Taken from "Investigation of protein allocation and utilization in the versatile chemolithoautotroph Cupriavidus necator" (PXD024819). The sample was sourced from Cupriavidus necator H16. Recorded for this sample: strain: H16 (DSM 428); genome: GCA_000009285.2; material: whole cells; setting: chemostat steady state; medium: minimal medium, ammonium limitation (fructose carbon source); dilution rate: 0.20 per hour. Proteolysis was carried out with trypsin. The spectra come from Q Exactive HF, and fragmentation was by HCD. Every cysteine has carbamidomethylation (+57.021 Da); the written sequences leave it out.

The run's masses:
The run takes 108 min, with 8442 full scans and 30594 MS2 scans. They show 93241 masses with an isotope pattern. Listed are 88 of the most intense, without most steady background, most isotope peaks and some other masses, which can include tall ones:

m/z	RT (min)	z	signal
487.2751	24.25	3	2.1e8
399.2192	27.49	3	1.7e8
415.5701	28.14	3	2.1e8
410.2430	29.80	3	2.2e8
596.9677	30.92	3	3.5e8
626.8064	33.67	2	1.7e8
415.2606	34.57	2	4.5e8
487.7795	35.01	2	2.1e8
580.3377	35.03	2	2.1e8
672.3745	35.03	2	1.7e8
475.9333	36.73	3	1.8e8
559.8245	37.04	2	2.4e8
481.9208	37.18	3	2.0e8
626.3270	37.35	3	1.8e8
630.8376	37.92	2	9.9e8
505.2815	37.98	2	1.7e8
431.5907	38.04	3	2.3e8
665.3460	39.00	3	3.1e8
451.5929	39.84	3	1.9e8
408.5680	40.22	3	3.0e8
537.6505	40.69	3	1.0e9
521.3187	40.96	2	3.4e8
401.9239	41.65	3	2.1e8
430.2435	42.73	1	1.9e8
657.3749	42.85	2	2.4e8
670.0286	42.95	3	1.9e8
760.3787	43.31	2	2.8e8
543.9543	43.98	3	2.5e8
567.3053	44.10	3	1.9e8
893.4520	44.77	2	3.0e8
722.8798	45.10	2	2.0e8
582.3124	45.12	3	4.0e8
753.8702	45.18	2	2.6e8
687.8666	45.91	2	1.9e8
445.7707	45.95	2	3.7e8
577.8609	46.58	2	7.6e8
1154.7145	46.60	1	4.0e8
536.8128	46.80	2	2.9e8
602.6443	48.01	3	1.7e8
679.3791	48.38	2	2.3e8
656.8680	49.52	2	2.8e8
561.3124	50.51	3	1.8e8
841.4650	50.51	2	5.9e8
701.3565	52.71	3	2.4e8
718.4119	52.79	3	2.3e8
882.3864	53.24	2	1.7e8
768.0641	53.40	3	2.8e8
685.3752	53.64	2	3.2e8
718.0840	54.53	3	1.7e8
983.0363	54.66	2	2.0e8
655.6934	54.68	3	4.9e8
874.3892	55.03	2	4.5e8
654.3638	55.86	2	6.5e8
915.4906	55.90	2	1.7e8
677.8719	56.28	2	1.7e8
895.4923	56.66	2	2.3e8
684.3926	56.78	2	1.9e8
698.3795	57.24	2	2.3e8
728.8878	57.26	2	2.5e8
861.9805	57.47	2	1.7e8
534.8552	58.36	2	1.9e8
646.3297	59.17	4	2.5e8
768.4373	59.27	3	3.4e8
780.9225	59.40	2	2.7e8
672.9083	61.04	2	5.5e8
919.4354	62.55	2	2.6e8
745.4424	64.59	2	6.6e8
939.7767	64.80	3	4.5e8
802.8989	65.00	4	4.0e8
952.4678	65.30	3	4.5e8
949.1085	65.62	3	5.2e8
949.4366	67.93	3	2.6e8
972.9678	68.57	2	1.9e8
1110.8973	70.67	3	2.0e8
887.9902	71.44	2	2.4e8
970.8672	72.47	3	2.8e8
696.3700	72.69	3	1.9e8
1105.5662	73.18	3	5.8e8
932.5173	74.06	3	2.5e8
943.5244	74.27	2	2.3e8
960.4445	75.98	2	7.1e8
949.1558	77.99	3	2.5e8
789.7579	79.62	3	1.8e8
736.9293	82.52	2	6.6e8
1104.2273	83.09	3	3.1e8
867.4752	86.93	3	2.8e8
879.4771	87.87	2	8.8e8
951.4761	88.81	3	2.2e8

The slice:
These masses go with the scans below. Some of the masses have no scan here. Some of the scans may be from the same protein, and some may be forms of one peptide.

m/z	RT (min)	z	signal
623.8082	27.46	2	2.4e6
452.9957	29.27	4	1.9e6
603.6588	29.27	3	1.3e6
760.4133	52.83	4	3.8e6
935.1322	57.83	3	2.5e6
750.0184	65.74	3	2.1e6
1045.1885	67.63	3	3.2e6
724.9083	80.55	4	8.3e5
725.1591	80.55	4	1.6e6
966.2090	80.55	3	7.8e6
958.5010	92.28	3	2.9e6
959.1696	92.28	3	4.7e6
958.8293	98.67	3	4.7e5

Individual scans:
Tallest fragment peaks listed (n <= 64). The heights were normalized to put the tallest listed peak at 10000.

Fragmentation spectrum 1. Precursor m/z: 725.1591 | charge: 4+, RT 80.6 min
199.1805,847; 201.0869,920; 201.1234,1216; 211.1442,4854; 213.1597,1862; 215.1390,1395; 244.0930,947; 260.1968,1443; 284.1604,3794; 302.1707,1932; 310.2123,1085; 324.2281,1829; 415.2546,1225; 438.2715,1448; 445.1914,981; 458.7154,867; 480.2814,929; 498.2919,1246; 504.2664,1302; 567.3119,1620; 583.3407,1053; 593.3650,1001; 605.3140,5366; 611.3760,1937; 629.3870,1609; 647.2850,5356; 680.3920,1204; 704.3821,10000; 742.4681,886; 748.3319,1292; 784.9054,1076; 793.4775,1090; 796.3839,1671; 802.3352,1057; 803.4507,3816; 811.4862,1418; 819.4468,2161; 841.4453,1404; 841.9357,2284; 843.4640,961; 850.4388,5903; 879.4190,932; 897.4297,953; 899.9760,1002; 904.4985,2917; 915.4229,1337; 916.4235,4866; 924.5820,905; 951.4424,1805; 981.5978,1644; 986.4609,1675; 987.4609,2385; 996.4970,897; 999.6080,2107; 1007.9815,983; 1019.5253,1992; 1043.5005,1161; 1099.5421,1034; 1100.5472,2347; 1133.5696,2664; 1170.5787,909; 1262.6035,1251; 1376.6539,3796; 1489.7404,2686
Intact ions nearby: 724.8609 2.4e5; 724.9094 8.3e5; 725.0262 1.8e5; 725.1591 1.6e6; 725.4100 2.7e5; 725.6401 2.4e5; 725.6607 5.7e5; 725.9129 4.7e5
Leading candidate: STLLTLLSLGVVPIINENDTVVTDEIK with an M+1 precursor, probability 99%
Annotation: 201.1234 [internal LS] | 211.1442 [internal PI] | 215.1390 [internal TL] | 244.0930 [internal NE] | 260.1968 [y2+] | 284.1604 [b3-H2O+] | 302.1707 [b3+] | 310.2123 [internal VPI] | 324.2281 [internal PII] | 415.2546 [b4+] | 438.2715 [internal PIIN] | 445.1914 [internal VTDE] | 498.2919 [b5-H2O+] | 504.2664 [y4+] | 567.3119 [internal PIINE] | 605.3140 [y5+] | 611.3760 [b6-H2O+] | 629.3870 [b6+] | 704.3821 [y6+] | 742.4681 [b7+] | 803.4507 [y7+] | 811.4862 [b8-H2O+] | 841.9357 [y15-NH3++] | 850.4388 [y15++] | 899.9760 [y16++] | 904.4985 [y8+] | 924.5820 [b9-H2O+] | 981.5978 [b10-H2O+] | 999.6080 [b10+] | 1019.5253 [y9+] | 1133.5696 [y10+] | 1262.6035 [y11+] | 1376.6539 [y12+] | 1489.7404 [y13+]

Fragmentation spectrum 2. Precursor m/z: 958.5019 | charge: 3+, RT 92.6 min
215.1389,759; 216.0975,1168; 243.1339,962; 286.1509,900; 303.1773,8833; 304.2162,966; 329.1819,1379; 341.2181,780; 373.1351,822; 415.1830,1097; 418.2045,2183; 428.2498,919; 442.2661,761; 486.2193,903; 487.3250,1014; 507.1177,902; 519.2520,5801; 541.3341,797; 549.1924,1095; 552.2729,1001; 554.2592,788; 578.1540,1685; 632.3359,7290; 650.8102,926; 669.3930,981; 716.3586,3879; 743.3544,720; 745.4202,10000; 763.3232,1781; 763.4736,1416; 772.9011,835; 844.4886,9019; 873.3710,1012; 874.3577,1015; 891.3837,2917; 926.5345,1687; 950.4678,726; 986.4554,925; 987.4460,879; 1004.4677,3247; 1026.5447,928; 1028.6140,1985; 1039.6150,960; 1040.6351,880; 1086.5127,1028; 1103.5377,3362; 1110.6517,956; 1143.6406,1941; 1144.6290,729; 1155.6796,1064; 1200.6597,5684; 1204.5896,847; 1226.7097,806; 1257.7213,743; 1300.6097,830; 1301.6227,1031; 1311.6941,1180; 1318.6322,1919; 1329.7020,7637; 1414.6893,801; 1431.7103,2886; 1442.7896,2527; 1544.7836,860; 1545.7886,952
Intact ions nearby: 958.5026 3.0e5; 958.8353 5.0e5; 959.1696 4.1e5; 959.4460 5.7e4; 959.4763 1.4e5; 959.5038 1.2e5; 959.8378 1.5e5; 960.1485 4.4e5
Leading candidate: FGDNDTLGALVTNLIEGDALVILTDQR, probability 99%
Annotation: 215.1389 [internal TL] | 216.0975 [internal TN] | 243.1339 [internal IE] | 286.1509 [y2-NH3+] | 303.1773 [y2+] | 329.1819 [internal TNL] | 341.2181 [internal NLI] | 373.1351 [internal EGDA] | 415.1830 [internal IEGD] | 418.2045 [y3+] | 428.2498 [internal LVTN] | 442.2661 [internal TNLI] | 519.2520 [y4+] | 549.1924 [b5+] | 632.3359 [y5+] | 745.4202 [y6+] | 763.3232 [b7+] | 844.4886 [y7+] | 873.3710 [b9-H2O+] | 874.3577 [b9-NH3+] | 891.3837 [b9+] | 986.4554 [b10-H2O+] | 987.4460 [b10-NH3+] | 1004.4677 [b10+] | 1028.6140 [y9+] | 1086.5127 [b11-NH3+] | 1103.5377 [b11+] | 1143.6406 [y10+] | 1200.6597 [y11+] | 1204.5896 [b12+] | 1300.6097 [b13-H2O+] | 1301.6227 [b13-H2O+ M+1] | 1311.6941 [y12-H2O+] | 1318.6322 [b13+] | 1329.7020 [y12+] | 1414.6893 [b14-NH3+] | 1431.7103 [b14+] | 1442.7896 [y13+] | 1544.7836 [b15+] | 1545.7886 [b15+ M+1]

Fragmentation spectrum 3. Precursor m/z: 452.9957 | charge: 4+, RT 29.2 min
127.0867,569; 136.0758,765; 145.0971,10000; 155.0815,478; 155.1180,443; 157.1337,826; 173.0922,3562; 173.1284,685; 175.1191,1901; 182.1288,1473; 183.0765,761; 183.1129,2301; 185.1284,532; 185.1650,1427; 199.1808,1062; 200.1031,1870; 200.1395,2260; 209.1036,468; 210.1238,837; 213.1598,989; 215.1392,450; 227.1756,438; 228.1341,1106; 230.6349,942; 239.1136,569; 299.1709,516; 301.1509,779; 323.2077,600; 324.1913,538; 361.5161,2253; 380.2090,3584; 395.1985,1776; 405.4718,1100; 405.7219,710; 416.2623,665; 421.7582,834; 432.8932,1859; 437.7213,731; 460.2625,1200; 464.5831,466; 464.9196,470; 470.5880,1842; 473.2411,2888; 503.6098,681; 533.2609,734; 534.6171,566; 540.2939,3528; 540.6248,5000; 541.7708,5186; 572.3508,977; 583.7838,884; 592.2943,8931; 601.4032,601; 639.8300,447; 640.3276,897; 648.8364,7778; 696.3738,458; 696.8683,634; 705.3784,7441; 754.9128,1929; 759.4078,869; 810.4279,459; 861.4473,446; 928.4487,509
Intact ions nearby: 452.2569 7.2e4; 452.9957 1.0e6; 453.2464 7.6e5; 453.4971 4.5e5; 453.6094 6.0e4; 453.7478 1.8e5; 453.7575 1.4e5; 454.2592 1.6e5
Leading candidate: TAQVLLTHADLADRER, probability 99%
Annotation: 145.0971 [a2+] | 155.0815 [b2-H2O+] | 157.1337 [internal LA-CO] | 173.0922 [b2+] | 175.1191 [y1+] | 185.1284 [internal LA] | 185.1650 [internal VL-CO] | 199.1808 [internal LL-CO] | 200.1031 [internal AQ] | 200.1395 [internal QV-CO] | 209.1036 [internal HA] | 213.1598 [internal VL] | 215.1392 [internal LT] | 227.1756 [internal LL] | 228.1341 [internal QV] | 230.6349 [y3++] | 239.1136 [internal TH] | 299.1709 [internal AQV] | 301.1509 [b3+] | 361.5161 [y9+++] | 380.2090 [y6++] | 395.1985 [y10+++] | 432.8932 [y11+++] | 437.7213 [y7++] | 460.2625 [y3+] | 470.5880 [y12+++] | 473.2411 [y8++] | 503.6098 [y13+++] | 533.2609 [y9-NH3++] | 541.7708 [y9++] | 583.7838 [y10-NH3++] | 592.2943 [y10++] | 639.8300 [y11-H2O++] | 640.3276 [y11-NH3++] | 648.8364 [y11++] | 696.3738 [y12-H2O++] | 696.8683 [y12-NH3++] | 705.3784 [y12++] | 754.9128 [y13++] | 759.4078 [y6+] | 810.4279 [y14-NH3++] | 928.4487 [y8-NH3+]

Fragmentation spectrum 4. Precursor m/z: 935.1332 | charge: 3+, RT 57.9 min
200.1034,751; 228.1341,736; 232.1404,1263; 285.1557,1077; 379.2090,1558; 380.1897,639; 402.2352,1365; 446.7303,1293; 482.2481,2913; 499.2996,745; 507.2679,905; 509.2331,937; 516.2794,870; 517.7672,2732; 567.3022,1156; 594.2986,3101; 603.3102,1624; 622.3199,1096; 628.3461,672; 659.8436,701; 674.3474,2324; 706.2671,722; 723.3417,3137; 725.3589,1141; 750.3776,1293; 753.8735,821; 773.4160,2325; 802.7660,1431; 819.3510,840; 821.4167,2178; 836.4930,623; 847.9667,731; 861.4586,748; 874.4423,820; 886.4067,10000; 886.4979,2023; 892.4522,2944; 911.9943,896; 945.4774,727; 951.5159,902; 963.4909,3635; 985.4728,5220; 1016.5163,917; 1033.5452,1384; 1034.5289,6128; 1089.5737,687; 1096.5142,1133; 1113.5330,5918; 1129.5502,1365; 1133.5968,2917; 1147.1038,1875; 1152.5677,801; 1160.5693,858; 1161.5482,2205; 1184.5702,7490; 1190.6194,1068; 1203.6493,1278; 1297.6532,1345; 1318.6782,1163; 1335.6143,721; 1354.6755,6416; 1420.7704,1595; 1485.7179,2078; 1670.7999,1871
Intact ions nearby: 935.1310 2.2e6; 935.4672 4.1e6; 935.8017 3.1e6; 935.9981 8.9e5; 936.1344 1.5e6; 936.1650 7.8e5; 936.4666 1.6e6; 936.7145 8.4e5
Leading candidate: EIHELQAAAAVGQMGLAQVYESQFGR, probability 99%
Annotation: 200.1034 [internal QA] | 228.1341 [internal QV] | 232.1404 [y2+] | 285.1557 [internal VGQ] | 379.2090 [y3+] | 380.1897 [b3+] | 446.7303 [b8++] | 482.2481 [b9++] | 507.2679 [y4+] | 509.2331 [b4+] | 517.7672 [b10++] | 567.3022 [b11++] | 594.2986 [y5+] | 622.3199 [b5+] | 659.8436 [b13++] | 723.3417 [y6+] | 725.3589 [b14++] | 750.3776 [b6+] | 753.8735 [b15++] | 821.4167 [b7+] | 874.4423 [b8-H2O+] | 886.4067 [y7+] | 892.4522 [b8+] | 945.4774 [b9-H2O+] | 963.4909 [b9+] | 985.4728 [y8+] | 1016.5163 [b10-H2O+] | 1034.5289 [b10+] | 1096.5142 [y9-NH3+] | 1113.5330 [y9+] | 1133.5968 [b11+] | 1184.5702 [y10+] | 1190.6194 [b12+] | 1297.6532 [y11+] | 1318.6782 [b13+] | 1354.6755 [y12+] | 1485.7179 [y13+] | 1670.7999 [y15+]

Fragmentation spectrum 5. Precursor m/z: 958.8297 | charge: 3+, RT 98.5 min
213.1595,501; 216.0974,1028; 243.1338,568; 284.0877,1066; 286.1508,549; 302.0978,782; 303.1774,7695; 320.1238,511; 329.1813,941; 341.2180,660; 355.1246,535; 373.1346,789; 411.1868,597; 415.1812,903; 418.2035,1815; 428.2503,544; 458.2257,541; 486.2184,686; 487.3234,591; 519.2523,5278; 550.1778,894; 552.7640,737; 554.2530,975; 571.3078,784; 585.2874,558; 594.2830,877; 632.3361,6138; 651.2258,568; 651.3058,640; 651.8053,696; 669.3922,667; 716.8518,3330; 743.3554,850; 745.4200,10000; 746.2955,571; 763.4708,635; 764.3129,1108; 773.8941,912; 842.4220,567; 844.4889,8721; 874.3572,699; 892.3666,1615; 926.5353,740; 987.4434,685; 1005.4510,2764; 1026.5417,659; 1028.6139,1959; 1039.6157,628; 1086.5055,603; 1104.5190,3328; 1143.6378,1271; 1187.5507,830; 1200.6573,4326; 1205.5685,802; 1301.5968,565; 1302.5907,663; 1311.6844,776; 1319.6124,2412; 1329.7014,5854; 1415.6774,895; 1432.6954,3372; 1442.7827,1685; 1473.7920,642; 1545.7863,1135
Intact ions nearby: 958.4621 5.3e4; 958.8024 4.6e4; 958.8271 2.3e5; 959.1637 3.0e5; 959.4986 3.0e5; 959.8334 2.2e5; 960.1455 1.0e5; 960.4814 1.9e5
Compared with scan 2, the neutral mass is about 0.98 Da heavier. Shared peaks include that scan's y5+, y6+, y7+, y9+, y10+, y11+, y12+ and y13+. Moved by the same mass: scan 2's b5+ to 550.1778, b7+ to 764.3129, b9+ to 892.3666, b10+ to 1005.4510, b11+ to 1104.5190.
Leading candidate: FGDN(+0.98)DTLGALVTNLIEGDALVILTDQR, probability 95%
Annotation: 213.1595 [internal LV] | 216.0974 [internal TN] | 243.1338 [internal IE] | 284.0877 [internal EGD-H2O] | 286.1508 [y2-NH3+] | 302.0978 [internal EGD] | 303.1774 [y2+] | 320.1238 [b3+] | 329.1813 [internal TNL] | 341.2180 [internal NLI] | 373.1346 [internal EGDA] | 415.1812 [internal IEGD] | 418.2035 [y3+] | 428.2503 [internal LVTN] | 458.2257 [internal LTDQ] | 519.2523 [y4+] | 550.1778 [b5+] | 632.3361 [y5+] | 651.2258 [b6+] | 745.4200 [y6+] | 746.2955 [b7-H2O+] | 764.3129 [b7+] | 844.4889 [y7+] | 874.3572 [b9-H2O+] | 892.3666 [b9+] | 987.4434 [b10-H2O+] | 1005.4510 [b10+] | 1028.6139 [y9+] | 1086.5055 [b11-H2O+] | 1104.5190 [b11+] | 1143.6378 [y10+] | 1187.5507 [b12-H2O+] | 1200.6573 [y11+] | 1205.5685 [b12+] | 1301.5968 [b13-H2O+] | 1302.5907 [b13-NH3+] | 1311.6844 [y12-H2O+] | 1319.6124 [b13+] | 1329.7014 [y12+] | 1415.6774 [b14-NH3+] | 1432.6954 [b14+] | 1442.7827 [y13+] | 1545.7863 [b15+]

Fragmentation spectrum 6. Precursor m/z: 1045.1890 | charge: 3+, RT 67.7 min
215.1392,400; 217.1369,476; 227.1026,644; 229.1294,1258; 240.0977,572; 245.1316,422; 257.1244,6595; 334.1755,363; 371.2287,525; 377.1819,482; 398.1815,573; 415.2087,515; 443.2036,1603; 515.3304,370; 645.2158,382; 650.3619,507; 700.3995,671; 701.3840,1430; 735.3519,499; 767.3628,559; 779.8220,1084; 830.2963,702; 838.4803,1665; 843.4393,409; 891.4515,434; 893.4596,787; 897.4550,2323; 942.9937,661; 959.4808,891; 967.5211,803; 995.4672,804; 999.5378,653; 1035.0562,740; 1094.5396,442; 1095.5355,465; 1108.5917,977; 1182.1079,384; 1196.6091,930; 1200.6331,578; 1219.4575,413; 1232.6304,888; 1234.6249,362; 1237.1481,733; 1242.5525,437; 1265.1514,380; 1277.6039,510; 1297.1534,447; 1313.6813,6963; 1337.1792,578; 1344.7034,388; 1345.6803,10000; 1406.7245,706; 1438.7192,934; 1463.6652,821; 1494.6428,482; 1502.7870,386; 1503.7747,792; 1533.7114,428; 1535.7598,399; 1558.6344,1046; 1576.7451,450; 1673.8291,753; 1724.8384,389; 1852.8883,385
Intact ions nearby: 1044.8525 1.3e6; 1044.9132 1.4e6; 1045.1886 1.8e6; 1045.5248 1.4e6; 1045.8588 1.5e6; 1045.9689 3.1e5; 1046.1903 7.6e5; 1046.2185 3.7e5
Leading candidate: NAAWPETM(+15.99)FALVTGFLERDEPPELGVAR with an M+1 precursor, probability 90%
Annotation: 227.1026 [internal PE] | 229.1294 [a3+] | 240.0977 [b3-NH3+] | 257.1244 [b3+] | 371.2287 [internal LVTG] | 415.2087 [a4+] | 443.2036 [b4+] | 515.3304 [y5+] | 838.4803 [y8+] | 893.4596 [y16++] | 942.9937 [y17++] | 959.4808 [y25+++] | 967.5211 [y9+] | 999.5378 [y18++] | 1035.0562 [y19++] | 1108.5917 [y20++] | 1182.1079 [y21++] | 1200.6331 [y22-CH4SO++] | 1232.6304 [y22++] | 1265.1514 [y23-CH4SO++] | 1297.1534 [y23++] | 1313.6813 [y24-CH4SO++] | 1345.6803 [y24++] | 1406.7245 [y25-CH4SO++] | 1438.7192 [y25++]

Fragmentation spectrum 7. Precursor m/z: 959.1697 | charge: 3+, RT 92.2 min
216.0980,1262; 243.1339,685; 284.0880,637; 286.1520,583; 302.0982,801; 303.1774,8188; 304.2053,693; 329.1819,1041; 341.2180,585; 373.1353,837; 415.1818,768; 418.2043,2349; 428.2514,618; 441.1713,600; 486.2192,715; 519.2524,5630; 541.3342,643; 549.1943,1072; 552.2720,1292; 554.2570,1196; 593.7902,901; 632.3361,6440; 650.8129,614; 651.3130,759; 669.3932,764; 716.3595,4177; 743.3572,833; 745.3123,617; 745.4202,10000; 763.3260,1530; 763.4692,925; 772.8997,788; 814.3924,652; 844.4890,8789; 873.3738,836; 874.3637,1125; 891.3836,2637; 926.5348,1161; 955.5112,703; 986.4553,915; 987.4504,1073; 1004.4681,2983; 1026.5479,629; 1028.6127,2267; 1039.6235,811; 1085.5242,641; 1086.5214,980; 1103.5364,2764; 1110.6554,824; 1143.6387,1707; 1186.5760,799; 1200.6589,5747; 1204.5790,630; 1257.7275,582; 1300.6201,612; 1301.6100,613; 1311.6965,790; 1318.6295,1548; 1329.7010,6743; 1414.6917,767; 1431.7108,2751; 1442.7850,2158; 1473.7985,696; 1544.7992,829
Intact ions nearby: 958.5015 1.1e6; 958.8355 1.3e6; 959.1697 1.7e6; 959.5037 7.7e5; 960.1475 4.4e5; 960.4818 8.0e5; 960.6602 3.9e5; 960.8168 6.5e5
Leading candidate: FGDNDTLGALVTNLIEGDALVILTDQR with an M+2 precursor, probability 99%
Annotation: 216.0980 [internal TN] | 243.1339 [internal IE] | 284.0880 [internal EGD-H2O] | 286.1520 [y2-NH3+] | 302.0982 [internal EGD] | 303.1774 [y2+] | 329.1819 [internal TNL] | 341.2180 [internal NLI] | 373.1353 [internal EGDA] | 415.1818 [internal IEGD] | 418.2043 [y3+] | 428.2514 [internal LVTN] | 519.2524 [y4+] | 549.1943 [b5+] | 632.3361 [y5+] | 745.3123 [b7-H2O+] | 745.4202 [y6+] | 763.3260 [b7+] | 844.4890 [y7+] | 873.3738 [b9-H2O+] | 874.3637 [b9-NH3+] | 891.3836 [b9+] | 986.4553 [b10-H2O+] | 987.4504 [b10-NH3+] | 1004.4681 [b10+] | 1028.6127 [y9+] | 1085.5242 [b11-H2O+] | 1086.5214 [b11-H2O+ M+1] | 1103.5364 [b11+] | 1143.6387 [y10+] | 1186.5760 [b12-H2O+] | 1200.6589 [y11+] | 1204.5790 [b12+] | 1300.6201 [b13-H2O+] | 1301.6100 [b13-NH3+] | 1311.6965 [y12-H2O+] | 1318.6295 [b13+] | 1329.7010 [y12+] | 1414.6917 [b14-NH3+] | 1431.7108 [b14+] | 1442.7850 [y13+] | 1544.7992 [b15+]

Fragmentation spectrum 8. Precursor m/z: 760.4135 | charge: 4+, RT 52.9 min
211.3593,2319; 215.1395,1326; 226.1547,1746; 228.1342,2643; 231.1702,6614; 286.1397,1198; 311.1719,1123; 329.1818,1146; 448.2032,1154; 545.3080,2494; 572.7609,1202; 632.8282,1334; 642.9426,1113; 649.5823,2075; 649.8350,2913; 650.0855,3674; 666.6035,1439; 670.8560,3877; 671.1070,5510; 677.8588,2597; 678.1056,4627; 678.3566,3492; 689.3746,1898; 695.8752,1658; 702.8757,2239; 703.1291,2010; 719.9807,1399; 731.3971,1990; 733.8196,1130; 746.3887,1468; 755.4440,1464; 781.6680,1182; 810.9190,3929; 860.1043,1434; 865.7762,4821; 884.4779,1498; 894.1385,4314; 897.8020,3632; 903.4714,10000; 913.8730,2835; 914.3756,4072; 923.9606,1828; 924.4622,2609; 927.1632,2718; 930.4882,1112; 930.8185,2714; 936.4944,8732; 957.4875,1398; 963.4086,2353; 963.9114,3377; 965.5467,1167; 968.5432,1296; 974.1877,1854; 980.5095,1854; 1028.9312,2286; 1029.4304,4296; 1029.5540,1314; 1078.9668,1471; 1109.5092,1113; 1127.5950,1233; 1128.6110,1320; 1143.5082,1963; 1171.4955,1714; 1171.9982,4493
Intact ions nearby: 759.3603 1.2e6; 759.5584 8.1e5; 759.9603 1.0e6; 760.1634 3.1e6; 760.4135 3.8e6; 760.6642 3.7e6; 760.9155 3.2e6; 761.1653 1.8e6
Leading candidate: KPSSEIESVLGHLNEPELIHRDNLVLV with an M+1 precursor, probability 98%
Annotation: 226.1547 [b2+] | 231.1702 [y2+] | 632.8282 [b12++] | 689.3746 [b13++] | 746.3887 [b14++] | 810.9190 [b15++] | 865.7762 [b23+++] | 903.4714 [b24+++] | 923.9606 [b17++] | 924.4622 [b17++ M+1] | 936.4944 [b25+++] | 957.4875 [b9+] | 965.5467 [y8+] | 974.1877 [b26+++] | 980.5095 [b18++] | 1127.5950 [b11+]

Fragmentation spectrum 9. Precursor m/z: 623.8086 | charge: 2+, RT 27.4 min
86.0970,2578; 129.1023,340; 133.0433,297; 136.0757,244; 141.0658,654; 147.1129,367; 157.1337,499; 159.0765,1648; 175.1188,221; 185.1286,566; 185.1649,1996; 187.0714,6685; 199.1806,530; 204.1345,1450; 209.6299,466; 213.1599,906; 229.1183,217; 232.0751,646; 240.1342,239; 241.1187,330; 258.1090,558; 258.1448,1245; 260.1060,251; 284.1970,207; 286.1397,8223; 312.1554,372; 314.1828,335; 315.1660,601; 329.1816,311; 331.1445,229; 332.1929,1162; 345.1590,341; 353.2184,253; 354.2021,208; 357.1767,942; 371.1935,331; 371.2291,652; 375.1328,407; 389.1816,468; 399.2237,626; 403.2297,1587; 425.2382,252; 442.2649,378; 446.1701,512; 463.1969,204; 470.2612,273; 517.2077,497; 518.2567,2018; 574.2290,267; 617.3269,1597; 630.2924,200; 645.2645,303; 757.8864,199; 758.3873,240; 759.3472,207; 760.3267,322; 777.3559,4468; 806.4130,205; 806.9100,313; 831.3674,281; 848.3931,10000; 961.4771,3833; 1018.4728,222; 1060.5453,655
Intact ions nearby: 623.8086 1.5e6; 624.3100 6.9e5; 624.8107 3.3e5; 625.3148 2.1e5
Leading candidate: GEVIACVDAQGK, probability 99%
Annotation: 86.0970 [imm(L/I)] | 129.1023 [y1-H2O+] | 133.0433 [imm(C(cam))] | 147.1129 [y1+] | 157.1337 [internal IA-CO] | 159.0765 [a2+] | 185.1286 [internal IA] | 185.1649 [internal VI-CO] | 187.0714 [b2+] | 204.1345 [y2+] | 213.1599 [internal VI] | 229.1183 [internal EV] | 232.0751 [internal AC] | 258.1448 [a3+] | 260.1060 [internal CV] | 284.1970 [internal VIA] | 286.1397 [b3+] | 314.1828 [y3-H2O+] | 315.1660 [y3-NH3+] | 331.1445 [internal ACV] | 332.1929 [y3+] | 345.1590 [internal IAC] | 371.2291 [a4+] | 375.1328 [internal CVD] | 389.1816 [y7++] | 399.2237 [b4+] | 403.2297 [y4+] | 442.2649 [a5+] | 446.1701 [internal ACVD] | 470.2612 [b5+] | 518.2567 [y5+] | 617.3269 [y6+] | 630.2924 [b6+] | 759.3472 [y7-H2O+] | 760.3267 [y7-NH3+] | 777.3559 [y7+] | 831.3674 [y8-NH3+] | 848.3931 [y8+] | 961.4771 [y9+] | 1060.5453 [y10+]

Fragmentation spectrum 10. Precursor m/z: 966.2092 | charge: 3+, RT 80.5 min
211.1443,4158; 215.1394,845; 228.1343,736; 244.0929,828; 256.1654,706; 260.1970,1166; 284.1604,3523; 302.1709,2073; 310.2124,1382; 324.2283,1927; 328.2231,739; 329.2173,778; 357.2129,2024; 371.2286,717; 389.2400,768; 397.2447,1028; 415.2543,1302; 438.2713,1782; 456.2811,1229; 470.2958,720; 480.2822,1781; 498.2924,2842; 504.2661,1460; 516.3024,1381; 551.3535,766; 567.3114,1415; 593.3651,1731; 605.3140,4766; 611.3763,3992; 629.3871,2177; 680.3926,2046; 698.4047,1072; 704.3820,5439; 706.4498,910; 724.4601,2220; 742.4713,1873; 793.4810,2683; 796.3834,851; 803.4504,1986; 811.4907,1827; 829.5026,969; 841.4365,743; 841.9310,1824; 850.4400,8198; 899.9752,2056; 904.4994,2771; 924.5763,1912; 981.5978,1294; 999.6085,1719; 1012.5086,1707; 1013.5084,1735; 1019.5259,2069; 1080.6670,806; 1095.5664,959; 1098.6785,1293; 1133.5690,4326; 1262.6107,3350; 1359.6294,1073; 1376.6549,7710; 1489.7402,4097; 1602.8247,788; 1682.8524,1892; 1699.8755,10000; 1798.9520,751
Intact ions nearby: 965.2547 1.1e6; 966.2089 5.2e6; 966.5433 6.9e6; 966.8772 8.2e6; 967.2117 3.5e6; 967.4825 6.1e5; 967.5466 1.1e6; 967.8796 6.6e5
Leading candidate: STLLTLLSLGVVPIINENDTVVTDEIK, probability 99%
Annotation: 211.1443 [internal PI] | 215.1394 [internal TL] | 228.1343 [internal IN] | 244.0929 [internal NE] | 256.1654 [internal GVV] | 260.1970 [y2+] | 284.1604 [b3-H2O+] | 302.1709 [b3+] | 310.2124 [internal VPI] | 324.2283 [internal PII] | 328.2231 [internal TLL] | 357.2129 [internal SLGV] | 371.2286 [y3-H2O+] | 389.2400 [y3+] | 397.2447 [b4-H2O+] | 415.2543 [b4+] | 438.2713 [internal PIIN] | 498.2924 [b5-H2O+] | 504.2661 [y4+] | 516.3024 [b5+] | 567.3114 [internal PIINE] | 605.3140 [y5+] | 611.3763 [b6-H2O+] | 629.3871 [b6+] | 704.3820 [y6+] | 724.4601 [b7-H2O+] | 742.4713 [b7+] | 803.4504 [y7+] | 811.4907 [b8-H2O+] | 829.5026 [b8+] | 841.4365 [y15-H2O++] | 841.9310 [y15-NH3++] | 850.4400 [y15++] | 899.9752 [y16++] | 904.4994 [y8+] | 924.5763 [b9-H2O+] | 981.5978 [b10-H2O+] | 999.6085 [b10+] | 1019.5259 [y9+] | 1080.6670 [b11-H2O+] | 1098.6785 [b11+] | 1133.5690 [y10+] | 1262.6107 [y11+] | 1359.6294 [y12-NH3+] | 1376.6549 [y12+] | 1489.7402 [y13+] | 1602.8247 [y14+] | 1682.8524 [y15-NH3+] | 1699.8755 [y15+] | 1798.9520 [y16+]

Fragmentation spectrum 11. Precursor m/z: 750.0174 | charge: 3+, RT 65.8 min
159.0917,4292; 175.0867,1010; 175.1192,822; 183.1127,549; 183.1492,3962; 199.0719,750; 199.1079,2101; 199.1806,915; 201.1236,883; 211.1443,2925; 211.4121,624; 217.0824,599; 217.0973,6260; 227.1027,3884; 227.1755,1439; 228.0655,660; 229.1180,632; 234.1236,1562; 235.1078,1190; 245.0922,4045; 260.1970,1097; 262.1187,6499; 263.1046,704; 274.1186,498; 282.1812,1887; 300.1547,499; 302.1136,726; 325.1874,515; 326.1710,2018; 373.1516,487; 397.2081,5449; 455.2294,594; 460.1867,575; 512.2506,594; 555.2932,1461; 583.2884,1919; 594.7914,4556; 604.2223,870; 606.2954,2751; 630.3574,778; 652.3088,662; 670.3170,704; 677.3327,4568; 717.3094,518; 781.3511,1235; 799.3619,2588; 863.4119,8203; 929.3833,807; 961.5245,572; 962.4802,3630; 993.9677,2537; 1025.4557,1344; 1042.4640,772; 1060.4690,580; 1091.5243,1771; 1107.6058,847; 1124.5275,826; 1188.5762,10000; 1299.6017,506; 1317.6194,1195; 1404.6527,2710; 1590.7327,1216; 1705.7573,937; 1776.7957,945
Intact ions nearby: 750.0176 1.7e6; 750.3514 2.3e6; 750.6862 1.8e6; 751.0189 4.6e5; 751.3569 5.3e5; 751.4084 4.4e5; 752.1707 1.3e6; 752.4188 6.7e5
Leading candidate: no reliable match

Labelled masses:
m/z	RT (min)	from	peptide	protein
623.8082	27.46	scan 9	GEVIACVDAQGK	proB
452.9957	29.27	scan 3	TAQVLLTHADLADRER	proB
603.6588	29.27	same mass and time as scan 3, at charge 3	TAQVLLTHADLADRER	proB
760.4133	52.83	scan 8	KPSSEIESVLGHLNEPELIHRDNLVLV with an M+1 precursor	proB
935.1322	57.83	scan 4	EIHELQAAAAVGQMGLAQVYESQFGR	proB
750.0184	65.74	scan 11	no label	-
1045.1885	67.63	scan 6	NAAWPETM(+15.99)FALVTGFLERDEPPELGVAR with an M+1 precursor	NADH pyrophosphatase I of the Nudix family of hydrolases (Q0K831)
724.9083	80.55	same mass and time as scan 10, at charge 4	STLLTLLSLGVVPIINENDTVVTDEIK	proB
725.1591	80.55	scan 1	STLLTLLSLGVVPIINENDTVVTDEIK with an M+1 precursor	proB
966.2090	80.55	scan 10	STLLTLLSLGVVPIINENDTVVTDEIK	proB
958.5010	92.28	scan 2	FGDNDTLGALVTNLIEGDALVILTDQR	proB
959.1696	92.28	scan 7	FGDNDTLGALVTNLIEGDALVILTDQR with an M+2 precursor	proB
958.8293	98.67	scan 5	FGDN(+0.98)DTLGALVTNLIEGDALVILTDQR	proB

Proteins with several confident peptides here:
- Scans 1, 2, 3, 4, 5, 7, 8, 9 and 10: 6 peptides of Glutamate 5-kinase (proB, Q0K6P7). These scans cover residues 72-97, 102-117, 123-176, 315-326 and 346-372 of its 372 residues.